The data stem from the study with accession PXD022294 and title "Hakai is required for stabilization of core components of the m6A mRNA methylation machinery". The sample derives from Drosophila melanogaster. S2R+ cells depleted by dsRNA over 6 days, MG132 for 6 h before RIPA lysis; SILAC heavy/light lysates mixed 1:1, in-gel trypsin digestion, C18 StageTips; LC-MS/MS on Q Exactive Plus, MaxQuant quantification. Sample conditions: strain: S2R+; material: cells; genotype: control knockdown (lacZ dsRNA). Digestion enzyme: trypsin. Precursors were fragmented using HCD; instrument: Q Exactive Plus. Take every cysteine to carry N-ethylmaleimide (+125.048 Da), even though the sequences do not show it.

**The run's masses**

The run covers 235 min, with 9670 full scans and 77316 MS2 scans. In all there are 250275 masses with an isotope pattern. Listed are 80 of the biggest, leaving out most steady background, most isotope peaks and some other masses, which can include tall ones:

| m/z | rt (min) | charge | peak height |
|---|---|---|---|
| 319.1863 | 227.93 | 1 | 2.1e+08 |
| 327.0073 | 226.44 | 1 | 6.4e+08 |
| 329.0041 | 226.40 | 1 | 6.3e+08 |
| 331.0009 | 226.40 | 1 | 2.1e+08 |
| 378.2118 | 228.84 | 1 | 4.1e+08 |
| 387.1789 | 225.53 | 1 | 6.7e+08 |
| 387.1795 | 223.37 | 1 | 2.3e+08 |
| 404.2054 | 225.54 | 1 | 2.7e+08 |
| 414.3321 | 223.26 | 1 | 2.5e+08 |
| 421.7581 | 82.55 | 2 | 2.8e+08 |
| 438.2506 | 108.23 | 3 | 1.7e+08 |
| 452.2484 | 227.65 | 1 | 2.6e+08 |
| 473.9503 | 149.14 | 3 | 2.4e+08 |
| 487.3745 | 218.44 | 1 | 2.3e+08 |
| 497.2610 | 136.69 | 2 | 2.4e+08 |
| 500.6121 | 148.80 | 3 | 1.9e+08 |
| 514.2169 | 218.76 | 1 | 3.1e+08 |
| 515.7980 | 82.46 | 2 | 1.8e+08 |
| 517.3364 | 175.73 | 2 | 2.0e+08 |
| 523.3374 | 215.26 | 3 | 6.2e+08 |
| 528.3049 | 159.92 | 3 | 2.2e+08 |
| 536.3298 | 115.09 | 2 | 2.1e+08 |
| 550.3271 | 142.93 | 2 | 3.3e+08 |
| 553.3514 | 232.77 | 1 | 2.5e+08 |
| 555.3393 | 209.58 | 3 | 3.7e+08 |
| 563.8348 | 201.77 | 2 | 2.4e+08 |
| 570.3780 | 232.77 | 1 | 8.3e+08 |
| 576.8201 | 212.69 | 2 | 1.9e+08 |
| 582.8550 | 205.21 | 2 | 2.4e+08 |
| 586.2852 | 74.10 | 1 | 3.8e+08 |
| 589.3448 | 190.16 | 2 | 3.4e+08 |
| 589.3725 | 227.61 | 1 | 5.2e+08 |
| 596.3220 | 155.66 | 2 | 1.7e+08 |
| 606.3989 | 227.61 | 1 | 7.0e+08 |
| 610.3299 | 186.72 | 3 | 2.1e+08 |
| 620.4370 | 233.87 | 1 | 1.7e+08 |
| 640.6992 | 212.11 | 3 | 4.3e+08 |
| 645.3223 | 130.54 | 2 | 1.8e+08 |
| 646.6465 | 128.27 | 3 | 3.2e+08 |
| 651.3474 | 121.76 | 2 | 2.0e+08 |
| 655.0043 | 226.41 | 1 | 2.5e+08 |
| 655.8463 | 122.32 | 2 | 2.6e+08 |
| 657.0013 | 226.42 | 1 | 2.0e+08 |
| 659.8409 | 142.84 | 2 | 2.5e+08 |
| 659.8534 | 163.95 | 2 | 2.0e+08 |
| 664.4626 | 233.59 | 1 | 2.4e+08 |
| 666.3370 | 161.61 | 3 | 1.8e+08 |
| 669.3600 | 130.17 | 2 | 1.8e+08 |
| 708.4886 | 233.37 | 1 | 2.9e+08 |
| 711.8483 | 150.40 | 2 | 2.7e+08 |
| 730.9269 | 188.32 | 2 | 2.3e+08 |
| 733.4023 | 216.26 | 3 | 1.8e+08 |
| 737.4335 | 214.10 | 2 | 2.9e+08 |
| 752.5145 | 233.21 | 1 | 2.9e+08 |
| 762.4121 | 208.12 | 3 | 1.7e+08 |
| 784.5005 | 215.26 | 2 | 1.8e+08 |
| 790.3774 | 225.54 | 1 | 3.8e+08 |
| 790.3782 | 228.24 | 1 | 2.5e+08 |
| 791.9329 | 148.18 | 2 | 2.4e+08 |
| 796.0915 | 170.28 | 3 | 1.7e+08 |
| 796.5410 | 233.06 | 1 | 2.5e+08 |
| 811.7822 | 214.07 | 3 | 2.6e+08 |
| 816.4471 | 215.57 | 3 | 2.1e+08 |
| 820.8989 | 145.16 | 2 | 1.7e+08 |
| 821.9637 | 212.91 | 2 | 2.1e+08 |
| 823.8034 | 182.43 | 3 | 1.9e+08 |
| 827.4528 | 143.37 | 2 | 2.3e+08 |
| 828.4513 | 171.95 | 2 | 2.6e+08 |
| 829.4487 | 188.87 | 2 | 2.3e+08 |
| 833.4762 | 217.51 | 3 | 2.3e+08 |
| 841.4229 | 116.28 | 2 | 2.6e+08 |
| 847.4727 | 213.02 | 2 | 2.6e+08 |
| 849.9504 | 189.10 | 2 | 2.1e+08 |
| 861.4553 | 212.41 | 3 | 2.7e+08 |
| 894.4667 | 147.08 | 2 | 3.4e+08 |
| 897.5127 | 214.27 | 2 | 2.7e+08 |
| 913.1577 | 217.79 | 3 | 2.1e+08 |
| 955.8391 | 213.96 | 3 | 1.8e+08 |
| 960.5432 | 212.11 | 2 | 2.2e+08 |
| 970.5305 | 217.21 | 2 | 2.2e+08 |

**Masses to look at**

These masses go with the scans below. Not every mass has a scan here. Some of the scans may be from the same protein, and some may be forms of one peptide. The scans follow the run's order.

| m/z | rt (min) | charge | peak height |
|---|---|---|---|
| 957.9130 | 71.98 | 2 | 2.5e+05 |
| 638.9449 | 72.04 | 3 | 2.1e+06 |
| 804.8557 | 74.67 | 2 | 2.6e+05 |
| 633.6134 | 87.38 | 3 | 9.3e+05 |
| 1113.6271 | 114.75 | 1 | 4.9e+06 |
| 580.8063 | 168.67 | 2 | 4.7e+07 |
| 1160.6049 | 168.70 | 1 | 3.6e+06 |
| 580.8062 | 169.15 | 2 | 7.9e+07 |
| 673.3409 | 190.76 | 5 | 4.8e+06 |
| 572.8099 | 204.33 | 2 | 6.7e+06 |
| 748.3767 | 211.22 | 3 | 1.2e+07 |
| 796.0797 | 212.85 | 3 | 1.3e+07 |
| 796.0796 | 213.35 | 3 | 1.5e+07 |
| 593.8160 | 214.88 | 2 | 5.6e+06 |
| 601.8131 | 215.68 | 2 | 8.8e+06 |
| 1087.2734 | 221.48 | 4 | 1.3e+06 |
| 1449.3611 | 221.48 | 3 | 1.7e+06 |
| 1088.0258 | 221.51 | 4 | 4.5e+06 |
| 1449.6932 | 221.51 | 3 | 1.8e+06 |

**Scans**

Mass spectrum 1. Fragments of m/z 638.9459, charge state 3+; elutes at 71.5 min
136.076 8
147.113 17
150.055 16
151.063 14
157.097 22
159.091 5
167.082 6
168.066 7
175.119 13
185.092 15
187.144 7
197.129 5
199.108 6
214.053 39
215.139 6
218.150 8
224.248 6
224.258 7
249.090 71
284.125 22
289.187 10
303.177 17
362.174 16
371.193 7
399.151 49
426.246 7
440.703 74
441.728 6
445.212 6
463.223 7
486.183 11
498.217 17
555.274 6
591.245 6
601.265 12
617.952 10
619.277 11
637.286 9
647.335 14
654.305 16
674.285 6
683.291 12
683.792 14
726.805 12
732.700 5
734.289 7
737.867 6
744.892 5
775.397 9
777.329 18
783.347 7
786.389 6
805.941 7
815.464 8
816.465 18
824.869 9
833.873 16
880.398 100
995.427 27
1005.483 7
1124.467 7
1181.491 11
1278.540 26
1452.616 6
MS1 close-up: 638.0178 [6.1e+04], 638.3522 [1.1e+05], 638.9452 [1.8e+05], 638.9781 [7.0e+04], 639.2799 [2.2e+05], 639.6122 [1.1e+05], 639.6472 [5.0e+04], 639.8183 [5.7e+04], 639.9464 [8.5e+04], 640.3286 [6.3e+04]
Marked peaks: y1 = 147.113, y2 = 218.150, y3 = 289.187, y4 = 426.246, y5 = 654.305, y6 = 783.347, y7 = 880.398, y7^2 = 440.703, y8 = 995.427, y8^2 = 498.217, y9 = 1124.467, y10 = 1181.491, y10^2 = 591.245, y11 = 1278.540, y12^2 = 683.291, y13 = 1452.616, y13^2 = 726.805, y14^2 = 777.329, y15^2 = 833.873, b2 = 249.090, b3 = 362.174, b4 = 463.223, b6 = 637.286, y12-H2O^2 = 674.285, y15-H2O^2 = 824.869, b2-CH4SO = 185.092, b4-H2O = 445.212, b6-H2O = 619.277, int. LT-CO = 187.144, int. LT-H2O = 197.129, int. LT = 215.139, int. PGE = 284.125, int. PGED = 399.151, int. PECHAA = 734.289, y12^2 iso1 = 683.792
First choice: TM(ox)LTSSPGEDPECHAAK (0.99)

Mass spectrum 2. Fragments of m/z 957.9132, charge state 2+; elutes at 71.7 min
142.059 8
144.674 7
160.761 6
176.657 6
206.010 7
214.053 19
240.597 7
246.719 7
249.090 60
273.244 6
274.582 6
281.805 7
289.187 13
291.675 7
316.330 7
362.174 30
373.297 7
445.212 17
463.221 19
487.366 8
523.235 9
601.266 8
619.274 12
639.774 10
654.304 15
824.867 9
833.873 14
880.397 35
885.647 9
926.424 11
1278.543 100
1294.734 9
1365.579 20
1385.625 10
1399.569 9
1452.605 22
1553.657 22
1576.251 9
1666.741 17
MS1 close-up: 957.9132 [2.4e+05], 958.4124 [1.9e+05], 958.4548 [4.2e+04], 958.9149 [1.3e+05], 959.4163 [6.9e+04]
Same neutral mass as scan 1, in a different charge state and at about the same time. The peaks in common include that scan's b3, b4, y3, y5, y7, y11, y13 and y15^2.
Marked peaks: y3 = 289.187, y5 = 654.304, y7 = 880.397, y11 = 1278.543, y11^2 = 639.774, y12 = 1365.579, y13 = 1452.605, y14 = 1553.657, y15 = 1666.741, y15^2 = 833.873, b2 = 249.090, b3 = 362.174, b4 = 463.221, y15-H2O^2 = 824.867, b4-H2O = 445.212, b6-H2O = 619.274
First choice: TM(ox)LTSSPGEDPECHAAK (0.99)

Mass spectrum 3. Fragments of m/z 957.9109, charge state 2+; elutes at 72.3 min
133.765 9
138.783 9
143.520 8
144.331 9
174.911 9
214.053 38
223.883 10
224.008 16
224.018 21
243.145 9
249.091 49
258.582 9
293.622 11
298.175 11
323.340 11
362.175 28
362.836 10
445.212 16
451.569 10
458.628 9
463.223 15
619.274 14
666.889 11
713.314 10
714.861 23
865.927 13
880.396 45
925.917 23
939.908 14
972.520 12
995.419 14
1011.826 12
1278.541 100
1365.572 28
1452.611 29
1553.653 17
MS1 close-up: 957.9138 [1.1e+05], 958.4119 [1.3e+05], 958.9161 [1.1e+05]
The same precursor as scan 2. The peaks in common include that scan's b2, b3, b4, y7, y11, y12, y13 and y14.
Marked peaks: y7 = 880.396, y8 = 995.419, y11 = 1278.541, y12 = 1365.572, y13 = 1452.611, y14 = 1553.653, b2 = 249.091, b3 = 362.175, b4 = 463.223, b3-CH4SO = 298.175, b4-H2O = 445.212, b6-H2O = 619.274, precursor-CH4SO^2 = 925.917
First choice: TM(ox)LTSSPGEDPECHAAK (0.90)

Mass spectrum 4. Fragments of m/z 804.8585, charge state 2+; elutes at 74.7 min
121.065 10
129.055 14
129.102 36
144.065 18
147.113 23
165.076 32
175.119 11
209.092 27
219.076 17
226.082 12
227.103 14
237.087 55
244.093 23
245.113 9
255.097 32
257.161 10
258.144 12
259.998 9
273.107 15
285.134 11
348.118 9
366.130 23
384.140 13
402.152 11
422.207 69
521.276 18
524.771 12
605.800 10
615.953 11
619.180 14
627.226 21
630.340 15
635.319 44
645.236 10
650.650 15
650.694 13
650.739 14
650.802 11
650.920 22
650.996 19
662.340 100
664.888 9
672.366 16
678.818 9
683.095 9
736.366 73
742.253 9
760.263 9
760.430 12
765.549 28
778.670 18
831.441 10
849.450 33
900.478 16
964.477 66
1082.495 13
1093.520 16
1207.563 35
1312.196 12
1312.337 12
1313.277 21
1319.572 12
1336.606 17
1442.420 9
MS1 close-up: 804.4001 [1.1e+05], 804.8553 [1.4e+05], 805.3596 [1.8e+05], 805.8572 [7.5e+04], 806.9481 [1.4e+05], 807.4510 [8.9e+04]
Marked peaks: y1 = 147.113, y3 = 422.207, y4 = 521.276, y5 = 635.319, y6 = 736.366, y7 = 849.450, y8 = 964.477, y9 = 1093.520, y10 = 1207.563, y11 = 1336.606, b2 = 273.107, b3 = 402.152, b5 = 645.236, b6 = 760.263, y1-H2O = 129.102, y2-H2O = 257.161, y2-NH3 = 258.144, y6-CH4SO = 672.366, y7-H2O = 831.441, y8-CH4SO = 900.478, y11-NH3 = 1319.572, b2-H2O = 255.097, b3-H2O = 384.140, b5-H2O = 627.226, b6-H2O = 742.253, a1 = 144.065, a2 = 245.113, int. EN-H2O = 226.082, int. EN = 244.093
First choice: (ac)-ETENEDLTNVM(ox)QK (0.85)

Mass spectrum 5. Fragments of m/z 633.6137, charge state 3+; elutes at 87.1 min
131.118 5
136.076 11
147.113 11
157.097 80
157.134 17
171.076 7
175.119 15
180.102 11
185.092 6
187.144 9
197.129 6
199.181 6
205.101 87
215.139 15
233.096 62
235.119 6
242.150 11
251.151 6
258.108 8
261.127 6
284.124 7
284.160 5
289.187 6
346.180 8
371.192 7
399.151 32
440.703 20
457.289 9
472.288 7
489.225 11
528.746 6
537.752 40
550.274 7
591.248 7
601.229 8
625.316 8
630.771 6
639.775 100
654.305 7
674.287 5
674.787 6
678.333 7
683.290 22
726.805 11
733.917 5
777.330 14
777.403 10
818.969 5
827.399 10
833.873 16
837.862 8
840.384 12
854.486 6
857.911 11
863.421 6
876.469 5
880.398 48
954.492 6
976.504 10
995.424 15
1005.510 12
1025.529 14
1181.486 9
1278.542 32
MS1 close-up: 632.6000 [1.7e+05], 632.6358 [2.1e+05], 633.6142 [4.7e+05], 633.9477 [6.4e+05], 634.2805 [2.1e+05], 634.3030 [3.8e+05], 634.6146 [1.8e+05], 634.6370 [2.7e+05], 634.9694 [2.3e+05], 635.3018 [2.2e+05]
Against scan 3, the neutral mass is about 15.99 Da lighter. The peaks in common include that scan's y7, y8 and y11. Shifted by that mass: scan 3's b2 to 233.096, b3 to 346.180.
Marked peaks: y1 = 147.113, y3 = 289.187, y5 = 654.305, y7 = 880.398, y7^2 = 440.703, y8 = 995.424, y10 = 1181.486, y10^2 = 591.248, y11 = 1278.542, y11^2 = 639.775, y12^2 = 683.290, y13^2 = 726.805, y14^2 = 777.330, y15^2 = 833.873, b2 = 233.096, b3 = 346.180, y11-H2O^2 = 630.771, y12-H2O^2 = 674.287, a2 = 205.101, int. SP-CO = 157.097, int. SP = 185.092, int. LT-CO = 187.144, int. LT-H2O = 197.129, int. LT = 215.139, int. PGE = 284.124, int. PGED = 399.151, y12-H2O^2 iso1 = 674.787
First choice: TMLTSSPGEDPECHAAK (0.99)
Likely also present: IM(ox)EVVNNFQR, charge 2, m/z 633.32; its peaks: y1 = 175.119, b2 = 261.127, y5 = 678.333, y6 = 777.403, y7 = 876.469, y8 = 1005.510

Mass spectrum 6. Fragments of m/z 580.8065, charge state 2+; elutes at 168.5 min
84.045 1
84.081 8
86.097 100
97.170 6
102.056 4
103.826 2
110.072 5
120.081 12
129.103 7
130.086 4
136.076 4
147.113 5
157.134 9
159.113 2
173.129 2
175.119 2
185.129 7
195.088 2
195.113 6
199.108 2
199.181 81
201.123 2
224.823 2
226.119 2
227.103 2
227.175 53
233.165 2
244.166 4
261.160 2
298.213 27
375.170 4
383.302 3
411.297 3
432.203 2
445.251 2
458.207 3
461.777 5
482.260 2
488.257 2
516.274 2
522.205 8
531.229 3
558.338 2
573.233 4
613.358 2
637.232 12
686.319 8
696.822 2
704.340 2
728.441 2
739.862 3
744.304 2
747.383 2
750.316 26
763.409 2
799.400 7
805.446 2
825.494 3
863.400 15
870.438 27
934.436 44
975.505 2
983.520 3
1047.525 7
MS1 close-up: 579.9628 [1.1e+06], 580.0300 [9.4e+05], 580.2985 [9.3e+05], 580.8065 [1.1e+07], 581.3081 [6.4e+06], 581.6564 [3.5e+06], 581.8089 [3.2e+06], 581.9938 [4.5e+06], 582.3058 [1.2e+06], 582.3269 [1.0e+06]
Marked peaks: y1 = 147.113, y2 = 375.170, y3 = 522.205, y4 = 637.232, y5 = 750.316, y6 = 863.400, y6^2 = 432.203, y7 = 934.436, y8 = 1047.525, b2 = 227.175, b3 = 298.213, b4 = 411.297, y1-H2O = 129.103, y1-NH3 = 130.086, y3-CH4SO = 458.207, y4-CH4SO = 573.233, y5-CH4SO = 686.319, y6-CH4SO = 799.400, y7-CH4SO = 870.438, y8-CH4SO = 983.520, a2 = 199.181, a4 = 383.302, int. LA-CO = 157.134, int. LA = 185.129, imm. K-NH3 = 84.081, imm. L/I = 86.097
First choice: LLAILDM(ox)CK (0.99)

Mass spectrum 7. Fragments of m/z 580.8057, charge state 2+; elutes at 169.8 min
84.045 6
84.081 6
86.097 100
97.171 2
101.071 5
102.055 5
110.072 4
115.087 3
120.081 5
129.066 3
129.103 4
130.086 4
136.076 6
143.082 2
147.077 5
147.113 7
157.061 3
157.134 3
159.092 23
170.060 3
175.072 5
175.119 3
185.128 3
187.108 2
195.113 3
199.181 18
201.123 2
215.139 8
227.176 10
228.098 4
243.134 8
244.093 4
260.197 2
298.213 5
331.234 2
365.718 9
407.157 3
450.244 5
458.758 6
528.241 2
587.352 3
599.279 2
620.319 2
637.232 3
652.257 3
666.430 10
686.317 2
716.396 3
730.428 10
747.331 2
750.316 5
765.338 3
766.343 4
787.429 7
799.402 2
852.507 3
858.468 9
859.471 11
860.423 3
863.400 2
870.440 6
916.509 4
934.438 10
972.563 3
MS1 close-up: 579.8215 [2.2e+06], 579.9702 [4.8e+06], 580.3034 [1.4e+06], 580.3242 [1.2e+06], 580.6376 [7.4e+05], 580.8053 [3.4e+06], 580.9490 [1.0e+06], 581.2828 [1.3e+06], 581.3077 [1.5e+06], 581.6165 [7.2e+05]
The same precursor as scan 6. Recurring here: scan 6's b2, b3, y1, y4, y5, y6 and y7.
Marked peaks: y1 = 147.113, y4 = 637.232, y5 = 750.316, y6 = 863.400, y7 = 934.438, b2 = 227.176, b3 = 298.213, y1-H2O = 129.103, y1-NH3 = 130.086, y5-CH4SO = 686.317, y6-CH4SO = 799.402, y7-CH4SO = 870.440, a2 = 199.181, int. LA-CO = 157.134, int. LA = 185.128, imm. K-NH3 = 84.081, imm. L/I = 86.097
First choice: LLAILDM(ox)CK (0.99)
Likely also present: SSAYDQLIAAEQQAIK, charge 3, m/z 579.30; its peaks: b2 = 175.072, y2 = 260.197, y3 = 331.234, y5 = 587.352, b6 = 652.257, y6 = 716.396, b7 = 765.338, y7 = 787.429, y8 = 858.468

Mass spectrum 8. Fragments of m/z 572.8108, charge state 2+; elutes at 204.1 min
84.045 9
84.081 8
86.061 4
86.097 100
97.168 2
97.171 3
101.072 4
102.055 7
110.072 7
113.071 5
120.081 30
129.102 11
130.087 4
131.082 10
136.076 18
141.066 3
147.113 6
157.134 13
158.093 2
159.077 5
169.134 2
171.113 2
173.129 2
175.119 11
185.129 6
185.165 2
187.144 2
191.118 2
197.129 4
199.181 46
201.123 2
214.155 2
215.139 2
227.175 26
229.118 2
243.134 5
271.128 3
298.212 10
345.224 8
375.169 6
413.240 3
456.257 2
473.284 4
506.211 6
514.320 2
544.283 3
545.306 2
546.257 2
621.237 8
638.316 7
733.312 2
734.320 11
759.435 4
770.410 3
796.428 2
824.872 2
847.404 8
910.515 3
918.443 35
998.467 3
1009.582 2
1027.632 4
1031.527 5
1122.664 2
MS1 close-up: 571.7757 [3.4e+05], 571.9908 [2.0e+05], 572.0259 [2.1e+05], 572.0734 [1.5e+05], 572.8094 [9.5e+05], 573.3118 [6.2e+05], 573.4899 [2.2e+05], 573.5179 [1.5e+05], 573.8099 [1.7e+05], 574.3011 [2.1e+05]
Compared with scan 7, this peptide measures about 15.99 Da lighter. Shared peaks include scan 7's b2, b3 and y1. Shifted by that mass: scan 7's y4 to 621.237, y5 to 734.320, y6 to 847.404, y7 to 918.443.
Marked peaks: y1 = 147.113, y2 = 375.169, y3 = 506.211, y4 = 621.237, y5 = 734.320, y6 = 847.404, y7 = 918.443, y8 = 1031.527, b2 = 227.175, b3 = 298.212, y1-H2O = 129.102, y1-NH3 = 130.087, a2 = 199.181, int. LA-CO = 157.134, int. LA = 185.129, int. LD-CO = 201.123, int. LD = 229.118, int. AILD = 413.240, imm. K-NH3 = 84.081, imm. L/I = 86.097
First choice: LLAILDMCK (0.99)

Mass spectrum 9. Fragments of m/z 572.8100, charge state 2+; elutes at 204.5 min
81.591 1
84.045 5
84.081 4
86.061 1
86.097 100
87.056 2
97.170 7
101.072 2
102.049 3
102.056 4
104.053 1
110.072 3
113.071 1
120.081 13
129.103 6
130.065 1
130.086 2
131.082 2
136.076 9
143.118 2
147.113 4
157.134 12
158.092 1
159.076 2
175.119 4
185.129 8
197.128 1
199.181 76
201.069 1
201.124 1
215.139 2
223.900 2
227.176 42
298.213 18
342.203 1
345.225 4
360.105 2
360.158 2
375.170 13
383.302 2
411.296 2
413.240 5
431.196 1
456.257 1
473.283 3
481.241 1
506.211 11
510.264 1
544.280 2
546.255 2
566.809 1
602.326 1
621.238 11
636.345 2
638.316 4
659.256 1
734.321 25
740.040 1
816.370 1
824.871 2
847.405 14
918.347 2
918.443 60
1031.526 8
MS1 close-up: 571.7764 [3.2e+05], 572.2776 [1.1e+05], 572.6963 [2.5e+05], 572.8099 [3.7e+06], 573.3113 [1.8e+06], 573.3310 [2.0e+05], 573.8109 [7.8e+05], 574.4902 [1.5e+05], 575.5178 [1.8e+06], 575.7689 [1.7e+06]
Same precursor as scan 8 and at about the same time. Shared peaks include scan 8's y1, y2, y3, y4, y5, y6, y7 and y8.
Marked peaks: y1 = 147.113, y2 = 375.170, y3 = 506.211, y4 = 621.238, y5 = 734.321, y6 = 847.405, y7 = 918.443, y8 = 1031.526, b2 = 227.176, b3 = 298.213, b4 = 411.296, y1-H2O = 129.103, y1-NH3 = 130.086, a2 = 199.181, a4 = 383.302, int. LA-CO = 157.134, int. LA = 185.129, int. ILD = 342.203, int. MC = 360.105, int. LDM = 360.158, int. AILD = 413.240, imm. K-NH3 = 84.081, imm. L/I = 86.097, imm. M = 104.053
First choice: LLAILDMCK (0.99)

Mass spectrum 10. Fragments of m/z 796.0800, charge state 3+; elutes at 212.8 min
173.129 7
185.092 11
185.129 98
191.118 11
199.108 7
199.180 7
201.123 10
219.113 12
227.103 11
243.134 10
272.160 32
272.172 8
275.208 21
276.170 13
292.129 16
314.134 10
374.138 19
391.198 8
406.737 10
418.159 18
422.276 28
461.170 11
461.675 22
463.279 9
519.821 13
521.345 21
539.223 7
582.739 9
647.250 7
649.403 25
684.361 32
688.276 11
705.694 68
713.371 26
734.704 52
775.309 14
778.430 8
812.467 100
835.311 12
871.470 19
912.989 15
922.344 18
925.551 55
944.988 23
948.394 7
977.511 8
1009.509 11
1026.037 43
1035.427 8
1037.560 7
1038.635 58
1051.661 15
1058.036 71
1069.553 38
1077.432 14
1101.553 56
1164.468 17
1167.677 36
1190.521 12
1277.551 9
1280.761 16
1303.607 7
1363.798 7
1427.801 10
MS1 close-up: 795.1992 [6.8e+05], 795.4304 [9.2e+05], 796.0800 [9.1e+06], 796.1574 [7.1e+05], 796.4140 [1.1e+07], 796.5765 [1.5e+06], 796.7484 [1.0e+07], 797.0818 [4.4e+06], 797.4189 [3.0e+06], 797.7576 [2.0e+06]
Marked peaks: y2 = 275.208, y3 = 422.276, y4 = 521.345, y5 = 649.403, y6 = 812.467, y6^2 = 406.737, y7 = 925.551, y7^2 = 463.279, y8 = 1038.635, y8^2 = 519.821, y9 = 1167.677, y10 = 1280.761, y11 = 1427.801, y12^2 = 778.430, y13^2 = 871.470, y14^2 = 944.988, y15^2 = 1009.509, y16^2 = 1058.036, y16^3 = 705.694, y17^2 = 1101.553, y17^3 = 734.704, b2 = 185.129, b3 = 272.160, y11-CH4SO = 1363.798, y14-CH4SO^2 = 912.989, y15-CH4SO^2 = 977.511, y16-CH4SO^2 = 1026.037, y17-CH4SO^2 = 1069.553, int. IS-CO = 173.129, int. SP = 185.092, int. PE-CO = 199.108, int. IS = 201.123, int. PE = 227.103, int. LE = 243.134, int. FK = 276.170, int. YQ = 292.129, int. SPE = 314.134, int. PEM(ox) = 374.138, int. YQV = 391.198, int. SPEM(ox) = 461.170, int. PEM(ox)WQ = 688.276, int. PEM(ox)WQM(ox) = 835.311
First choice: AISPEM(ox)WQM(ox)LELIYQVFKK (0.99)

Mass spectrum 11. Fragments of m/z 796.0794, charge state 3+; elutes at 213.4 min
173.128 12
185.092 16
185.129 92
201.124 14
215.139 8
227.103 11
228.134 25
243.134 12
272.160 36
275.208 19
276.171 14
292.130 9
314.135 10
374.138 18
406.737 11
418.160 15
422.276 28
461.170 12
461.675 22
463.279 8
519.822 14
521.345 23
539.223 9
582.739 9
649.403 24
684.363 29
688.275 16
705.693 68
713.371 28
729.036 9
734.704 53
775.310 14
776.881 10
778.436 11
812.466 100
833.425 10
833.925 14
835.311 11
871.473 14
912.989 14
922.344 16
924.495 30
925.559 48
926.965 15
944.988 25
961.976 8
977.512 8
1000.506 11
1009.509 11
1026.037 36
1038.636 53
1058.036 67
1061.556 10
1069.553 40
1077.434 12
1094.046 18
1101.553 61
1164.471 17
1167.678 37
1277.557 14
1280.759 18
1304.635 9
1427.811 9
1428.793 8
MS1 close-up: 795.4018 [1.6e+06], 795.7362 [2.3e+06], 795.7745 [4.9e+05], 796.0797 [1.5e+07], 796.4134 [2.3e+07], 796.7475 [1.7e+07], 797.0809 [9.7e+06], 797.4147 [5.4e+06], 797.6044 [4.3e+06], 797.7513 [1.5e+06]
Same precursor as scan 10. Shared peaks include scan 10's y12^2, y13^2, y14^2, y15^2, y16^2, y16^3, y17^2 and y17^3.
Marked peaks: y2 = 275.208, y3 = 422.276, y4 = 521.345, y5 = 649.403, y6 = 812.466, y6^2 = 406.737, y7 = 925.559, y7^2 = 463.279, y8 = 1038.636, y8^2 = 519.822, y9 = 1167.678, y10 = 1280.759, y12^2 = 778.436, y13^2 = 871.473, y14^2 = 944.988, y15^2 = 1009.509, y16^2 = 1058.036, y16^3 = 705.693, y17^2 = 1101.553, y17^3 = 734.704, b2 = 185.129, b3 = 272.160, y14-CH4SO^2 = 912.989, y15-CH4SO^2 = 977.512, y15-H2O^2 = 1000.506, y16-CH4SO^2 = 1026.037, y17-CH4SO^2 = 1069.553, int. IS-CO = 173.128, int. SP = 185.092, int. IS = 201.124, int. LE-CO = 215.139, int. PE = 227.103, int. QV = 228.134, int. LE = 243.134, int. FK = 276.171, int. YQ = 292.130, int. SPE = 314.135, int. PEM(ox) = 374.138, int. SPEM(ox) = 461.170, int. PEM(ox)WQ = 688.275, int. PEM(ox)WQM(ox) = 835.311
First choice: AISPEM(ox)WQM(ox)LELIYQVFKK (0.99)

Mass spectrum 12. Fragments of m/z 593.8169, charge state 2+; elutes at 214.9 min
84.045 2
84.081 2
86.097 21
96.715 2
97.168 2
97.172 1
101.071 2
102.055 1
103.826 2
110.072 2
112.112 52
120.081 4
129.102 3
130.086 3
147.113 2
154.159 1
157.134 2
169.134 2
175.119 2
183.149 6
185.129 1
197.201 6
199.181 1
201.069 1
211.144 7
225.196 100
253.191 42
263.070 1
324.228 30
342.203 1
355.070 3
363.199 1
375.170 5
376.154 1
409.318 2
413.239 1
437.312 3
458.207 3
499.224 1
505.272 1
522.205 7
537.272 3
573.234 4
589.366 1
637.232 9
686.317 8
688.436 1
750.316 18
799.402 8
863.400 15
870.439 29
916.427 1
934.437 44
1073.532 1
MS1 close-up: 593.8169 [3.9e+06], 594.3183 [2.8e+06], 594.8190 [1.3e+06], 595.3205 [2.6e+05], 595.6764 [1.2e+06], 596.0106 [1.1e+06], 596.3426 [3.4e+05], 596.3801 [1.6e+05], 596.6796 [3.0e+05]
Marked peaks: none made
First choice: no peptide assigned

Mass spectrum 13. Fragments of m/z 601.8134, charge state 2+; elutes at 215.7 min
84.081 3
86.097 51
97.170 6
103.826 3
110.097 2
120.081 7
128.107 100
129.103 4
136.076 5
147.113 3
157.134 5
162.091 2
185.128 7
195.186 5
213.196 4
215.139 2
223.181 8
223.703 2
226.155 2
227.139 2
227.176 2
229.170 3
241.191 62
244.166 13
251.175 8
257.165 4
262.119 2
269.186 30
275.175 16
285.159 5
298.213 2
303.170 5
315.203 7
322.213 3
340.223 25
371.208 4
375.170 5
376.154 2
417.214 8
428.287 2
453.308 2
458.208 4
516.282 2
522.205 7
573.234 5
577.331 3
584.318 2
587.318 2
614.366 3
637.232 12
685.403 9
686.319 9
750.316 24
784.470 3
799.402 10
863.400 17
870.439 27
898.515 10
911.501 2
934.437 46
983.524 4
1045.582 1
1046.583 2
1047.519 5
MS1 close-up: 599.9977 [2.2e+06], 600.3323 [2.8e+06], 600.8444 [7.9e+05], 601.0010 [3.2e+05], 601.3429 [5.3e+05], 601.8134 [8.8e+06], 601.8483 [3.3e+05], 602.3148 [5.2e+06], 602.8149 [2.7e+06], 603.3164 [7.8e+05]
Against scan 6, this peptide measures about 42.01 Da heavier. The peaks in common include scan 6's y1, y2, y3, y4, y5, y6, y7 and y8. Shifted by that mass: scan 6's b2 to 269.186, b3 to 340.223, b4 to 453.308.
Marked peaks: y1 = 147.113, y2 = 375.170, y3 = 522.205, y4 = 637.232, y5 = 750.316, y6 = 863.400, y7 = 934.437, y8 = 1047.519, b2 = 269.186, b3 = 340.223, b4 = 453.308, y1-H2O = 129.103, y3-CH4SO = 458.208, y4-CH4SO = 573.234, y5-CH4SO = 686.319, y6-CH4SO = 799.402, y7-CH4SO = 870.439, y8-CH4SO = 983.524, b2-H2O = 251.175, b3-H2O = 322.213, a1 = 128.107, a2 = 241.191, int. LA-CO = 157.134, int. LA = 185.128, int. IL = 227.176, int. LAI = 298.213, int. LDM(ox) = 376.154, imm. K-NH3 = 84.081, imm. L/I = 86.097
First choice: (ac)-LLAILDM(ox)CK (0.80)

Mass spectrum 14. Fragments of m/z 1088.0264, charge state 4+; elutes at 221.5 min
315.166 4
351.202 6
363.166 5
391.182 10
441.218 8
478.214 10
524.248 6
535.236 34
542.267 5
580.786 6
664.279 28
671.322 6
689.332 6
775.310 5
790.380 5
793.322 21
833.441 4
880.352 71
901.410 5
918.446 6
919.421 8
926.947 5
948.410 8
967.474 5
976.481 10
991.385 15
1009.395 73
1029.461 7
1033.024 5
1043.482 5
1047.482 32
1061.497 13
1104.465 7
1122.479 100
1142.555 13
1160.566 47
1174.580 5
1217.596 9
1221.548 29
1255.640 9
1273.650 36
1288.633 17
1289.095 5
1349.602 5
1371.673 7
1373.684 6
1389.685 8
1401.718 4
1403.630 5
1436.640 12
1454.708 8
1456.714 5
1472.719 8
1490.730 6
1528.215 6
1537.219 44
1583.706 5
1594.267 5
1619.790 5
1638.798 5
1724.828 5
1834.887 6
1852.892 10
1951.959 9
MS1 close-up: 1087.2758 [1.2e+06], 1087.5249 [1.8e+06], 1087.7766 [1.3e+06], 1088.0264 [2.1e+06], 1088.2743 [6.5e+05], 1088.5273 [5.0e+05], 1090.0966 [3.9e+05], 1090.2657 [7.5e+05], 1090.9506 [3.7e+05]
Marked peaks: y3 = 391.182, y4 = 478.214, y5 = 535.236, y6 = 664.279, y7 = 793.322, y8 = 880.352, y9 = 1009.395, y10 = 1122.479, y11 = 1221.548, y12 = 1349.602, y13 = 1436.640, y14 = 1583.706, y24^2 = 1403.630, y27^2 = 1537.219, b3 = 441.218, b4 = 542.267, b5 = 689.332, b6 = 790.380, b7 = 919.421, b8 = 1047.482, b9 = 1160.566, b10 = 1273.650, y7-H2O = 775.310, y9-H2O = 991.385, y10-H2O = 1104.465, y27-H2O^2 = 1528.215, b4-H2O = 524.248, b5-H2O = 671.322, b7-H2O = 901.410, b9-H2O = 1142.555, b10-H2O = 1255.640, b23-NH3^2 = 1373.684, b25-NH3^2 = 1490.730, int. SQV = 315.166, int. FSQ = 363.166
First choice: IVCTFTEQLLPVATEICQHLATTFSQVLESEEGSDEK selected as M+3 (0.99)

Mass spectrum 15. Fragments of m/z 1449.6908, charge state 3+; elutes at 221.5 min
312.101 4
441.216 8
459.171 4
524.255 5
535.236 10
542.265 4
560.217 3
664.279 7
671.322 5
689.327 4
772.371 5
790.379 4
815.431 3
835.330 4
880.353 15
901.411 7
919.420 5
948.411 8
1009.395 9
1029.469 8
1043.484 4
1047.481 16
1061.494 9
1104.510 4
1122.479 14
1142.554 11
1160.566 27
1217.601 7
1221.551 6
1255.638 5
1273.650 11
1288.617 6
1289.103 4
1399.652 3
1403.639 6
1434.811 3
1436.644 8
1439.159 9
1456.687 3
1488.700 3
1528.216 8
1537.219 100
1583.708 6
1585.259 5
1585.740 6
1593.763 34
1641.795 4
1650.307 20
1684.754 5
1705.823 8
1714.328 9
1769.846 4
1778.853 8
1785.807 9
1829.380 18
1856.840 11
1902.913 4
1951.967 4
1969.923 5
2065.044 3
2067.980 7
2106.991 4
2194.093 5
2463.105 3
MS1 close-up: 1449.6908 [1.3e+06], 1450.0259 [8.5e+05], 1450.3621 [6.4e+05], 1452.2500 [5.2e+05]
Marked peaks: y5 = 535.236, y6 = 664.279, y8 = 880.353, y9 = 1009.395, y10 = 1122.479, y11 = 1221.551, y13 = 1436.644, y14 = 1583.708, y15 = 1684.754, y16 = 1785.807, y17 = 1856.840, y18 = 1969.923, y19 = 2106.991, y21 = 2463.105, y24^2 = 1403.639, y25^2 = 1439.159, y26^2 = 1488.700, y27^2 = 1537.219, y28^2 = 1593.763, y29^2 = 1650.307, y30^2 = 1714.328, y31^2 = 1778.853, y32^2 = 1829.380, y33^2 = 1902.913, b3 = 441.216, b4 = 542.265, b5 = 689.327, b6 = 790.379, b7 = 919.420, b8 = 1047.481, b9 = 1160.566, b10 = 1273.650, y27-H2O^2 = 1528.216, y28-NH3^2 = 1585.259, y29-NH3^2 = 1641.795, y30-NH3^2 = 1705.823, y31-H2O^2 = 1769.846, b4-H2O = 524.255, b5-H2O = 671.322, b6-H2O = 772.371, b7-H2O = 901.411, b8-H2O = 1029.469, b9-H2O = 1142.554, b10-H2O = 1255.638
First choice: IVCTFTEQLLPVATEICQHLATTFSQVLESEEGSDEK selected as M+1 (0.99)

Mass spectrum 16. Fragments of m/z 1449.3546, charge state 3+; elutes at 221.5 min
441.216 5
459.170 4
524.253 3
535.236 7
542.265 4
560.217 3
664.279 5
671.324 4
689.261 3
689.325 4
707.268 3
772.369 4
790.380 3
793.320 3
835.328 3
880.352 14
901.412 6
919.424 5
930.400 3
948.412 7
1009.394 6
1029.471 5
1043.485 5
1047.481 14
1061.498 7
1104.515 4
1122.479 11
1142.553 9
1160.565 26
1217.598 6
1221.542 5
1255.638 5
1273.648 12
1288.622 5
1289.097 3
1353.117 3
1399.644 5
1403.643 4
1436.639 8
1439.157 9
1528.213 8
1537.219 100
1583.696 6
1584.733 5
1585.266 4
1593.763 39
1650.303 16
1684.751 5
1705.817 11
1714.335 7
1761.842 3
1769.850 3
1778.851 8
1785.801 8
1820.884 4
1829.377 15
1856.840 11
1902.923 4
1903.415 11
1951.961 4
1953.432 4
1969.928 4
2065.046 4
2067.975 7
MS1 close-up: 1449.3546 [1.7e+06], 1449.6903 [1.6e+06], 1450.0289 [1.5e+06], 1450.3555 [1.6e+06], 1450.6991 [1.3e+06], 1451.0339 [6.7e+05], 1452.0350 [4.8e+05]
Marked peaks: y5 = 535.236, y6 = 664.279, y7 = 793.320, y8 = 880.352, y9 = 1009.394, y10 = 1122.479, y11 = 1221.542, y13 = 1436.639, y14 = 1583.696, y15 = 1684.751, y16 = 1785.801, y17 = 1856.840, y18 = 1969.928, y23^2 = 1353.117, y24^2 = 1403.643, y25^2 = 1439.157, y27^2 = 1537.219, y28^2 = 1593.763, y29^2 = 1650.303, y30^2 = 1714.335, y31^2 = 1778.851, y32^2 = 1829.377, y33^2 = 1902.923, y34^2 = 1953.432, b3 = 441.216, b4 = 542.265, b6 = 790.380, b7 = 919.424, b8 = 1047.481, b9 = 1160.565, b10 = 1273.648, y27-H2O^2 = 1528.213, y30-NH3^2 = 1705.817, y31-H2O^2 = 1769.850, b4-H2O = 524.253, b5-H2O = 671.324, b6-H2O = 772.369, b7-H2O = 901.412, b8-H2O = 1029.471, b9-H2O = 1142.553, b10-H2O = 1255.638, y33^2 iso1 = 1903.415
First choice: IVCTFTEQLLPVATEICQHLATTFSQVLESEEGSDEK (0.90)

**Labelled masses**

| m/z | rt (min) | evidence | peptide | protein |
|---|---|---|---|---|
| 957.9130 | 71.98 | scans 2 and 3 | TM(ox)LTSSPGEDPECHAAK | msk |
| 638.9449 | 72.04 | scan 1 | TM(ox)LTSSPGEDPECHAAK | msk |
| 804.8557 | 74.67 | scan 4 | (ac)-ETENEDLTNVM(ox)QK | msk |
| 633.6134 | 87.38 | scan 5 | TMLTSSPGEDPECHAAK | msk |
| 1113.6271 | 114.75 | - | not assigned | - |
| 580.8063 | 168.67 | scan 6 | LLAILDM(ox)CK | msk |
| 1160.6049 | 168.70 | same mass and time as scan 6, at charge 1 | LLAILDM(ox)CK | msk |
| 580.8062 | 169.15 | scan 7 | LLAILDM(ox)CK | msk |
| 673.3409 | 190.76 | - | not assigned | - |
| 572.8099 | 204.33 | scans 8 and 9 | LLAILDMCK | msk |
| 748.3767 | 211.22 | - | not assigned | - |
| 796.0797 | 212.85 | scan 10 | AISPEM(ox)WQM(ox)LELIYQVFKK | msk |
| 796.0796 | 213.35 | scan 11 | AISPEM(ox)WQM(ox)LELIYQVFKK | msk |
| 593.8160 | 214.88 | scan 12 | not assigned | - |
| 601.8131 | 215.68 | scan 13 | (ac)-LLAILDM(ox)CK (uncertain) | msk, if the peptide is right |
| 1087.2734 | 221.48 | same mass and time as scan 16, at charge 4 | IVCTFTEQLLPVATEICQHLATTFSQVLESEEGSDEK | msk |
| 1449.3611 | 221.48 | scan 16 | IVCTFTEQLLPVATEICQHLATTFSQVLESEEGSDEK | msk |
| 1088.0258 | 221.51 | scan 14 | IVCTFTEQLLPVATEICQHLATTFSQVLESEEGSDEK selected as M+3 | msk |
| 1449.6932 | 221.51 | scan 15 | IVCTFTEQLLPVATEICQHLATTFSQVLESEEGSDEK selected as M+1 | msk |

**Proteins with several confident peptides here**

- Scans 1, 2, 3, 4, 5, 6, 7, 8, 9, 10, 11, 14, 15 and 16: 5 peptides of GH01576p (msk, Q86NK4). These scans cover residues 554-603, 665-683 and 714-739 of its 1049 residues. Scan 13 may belong here too.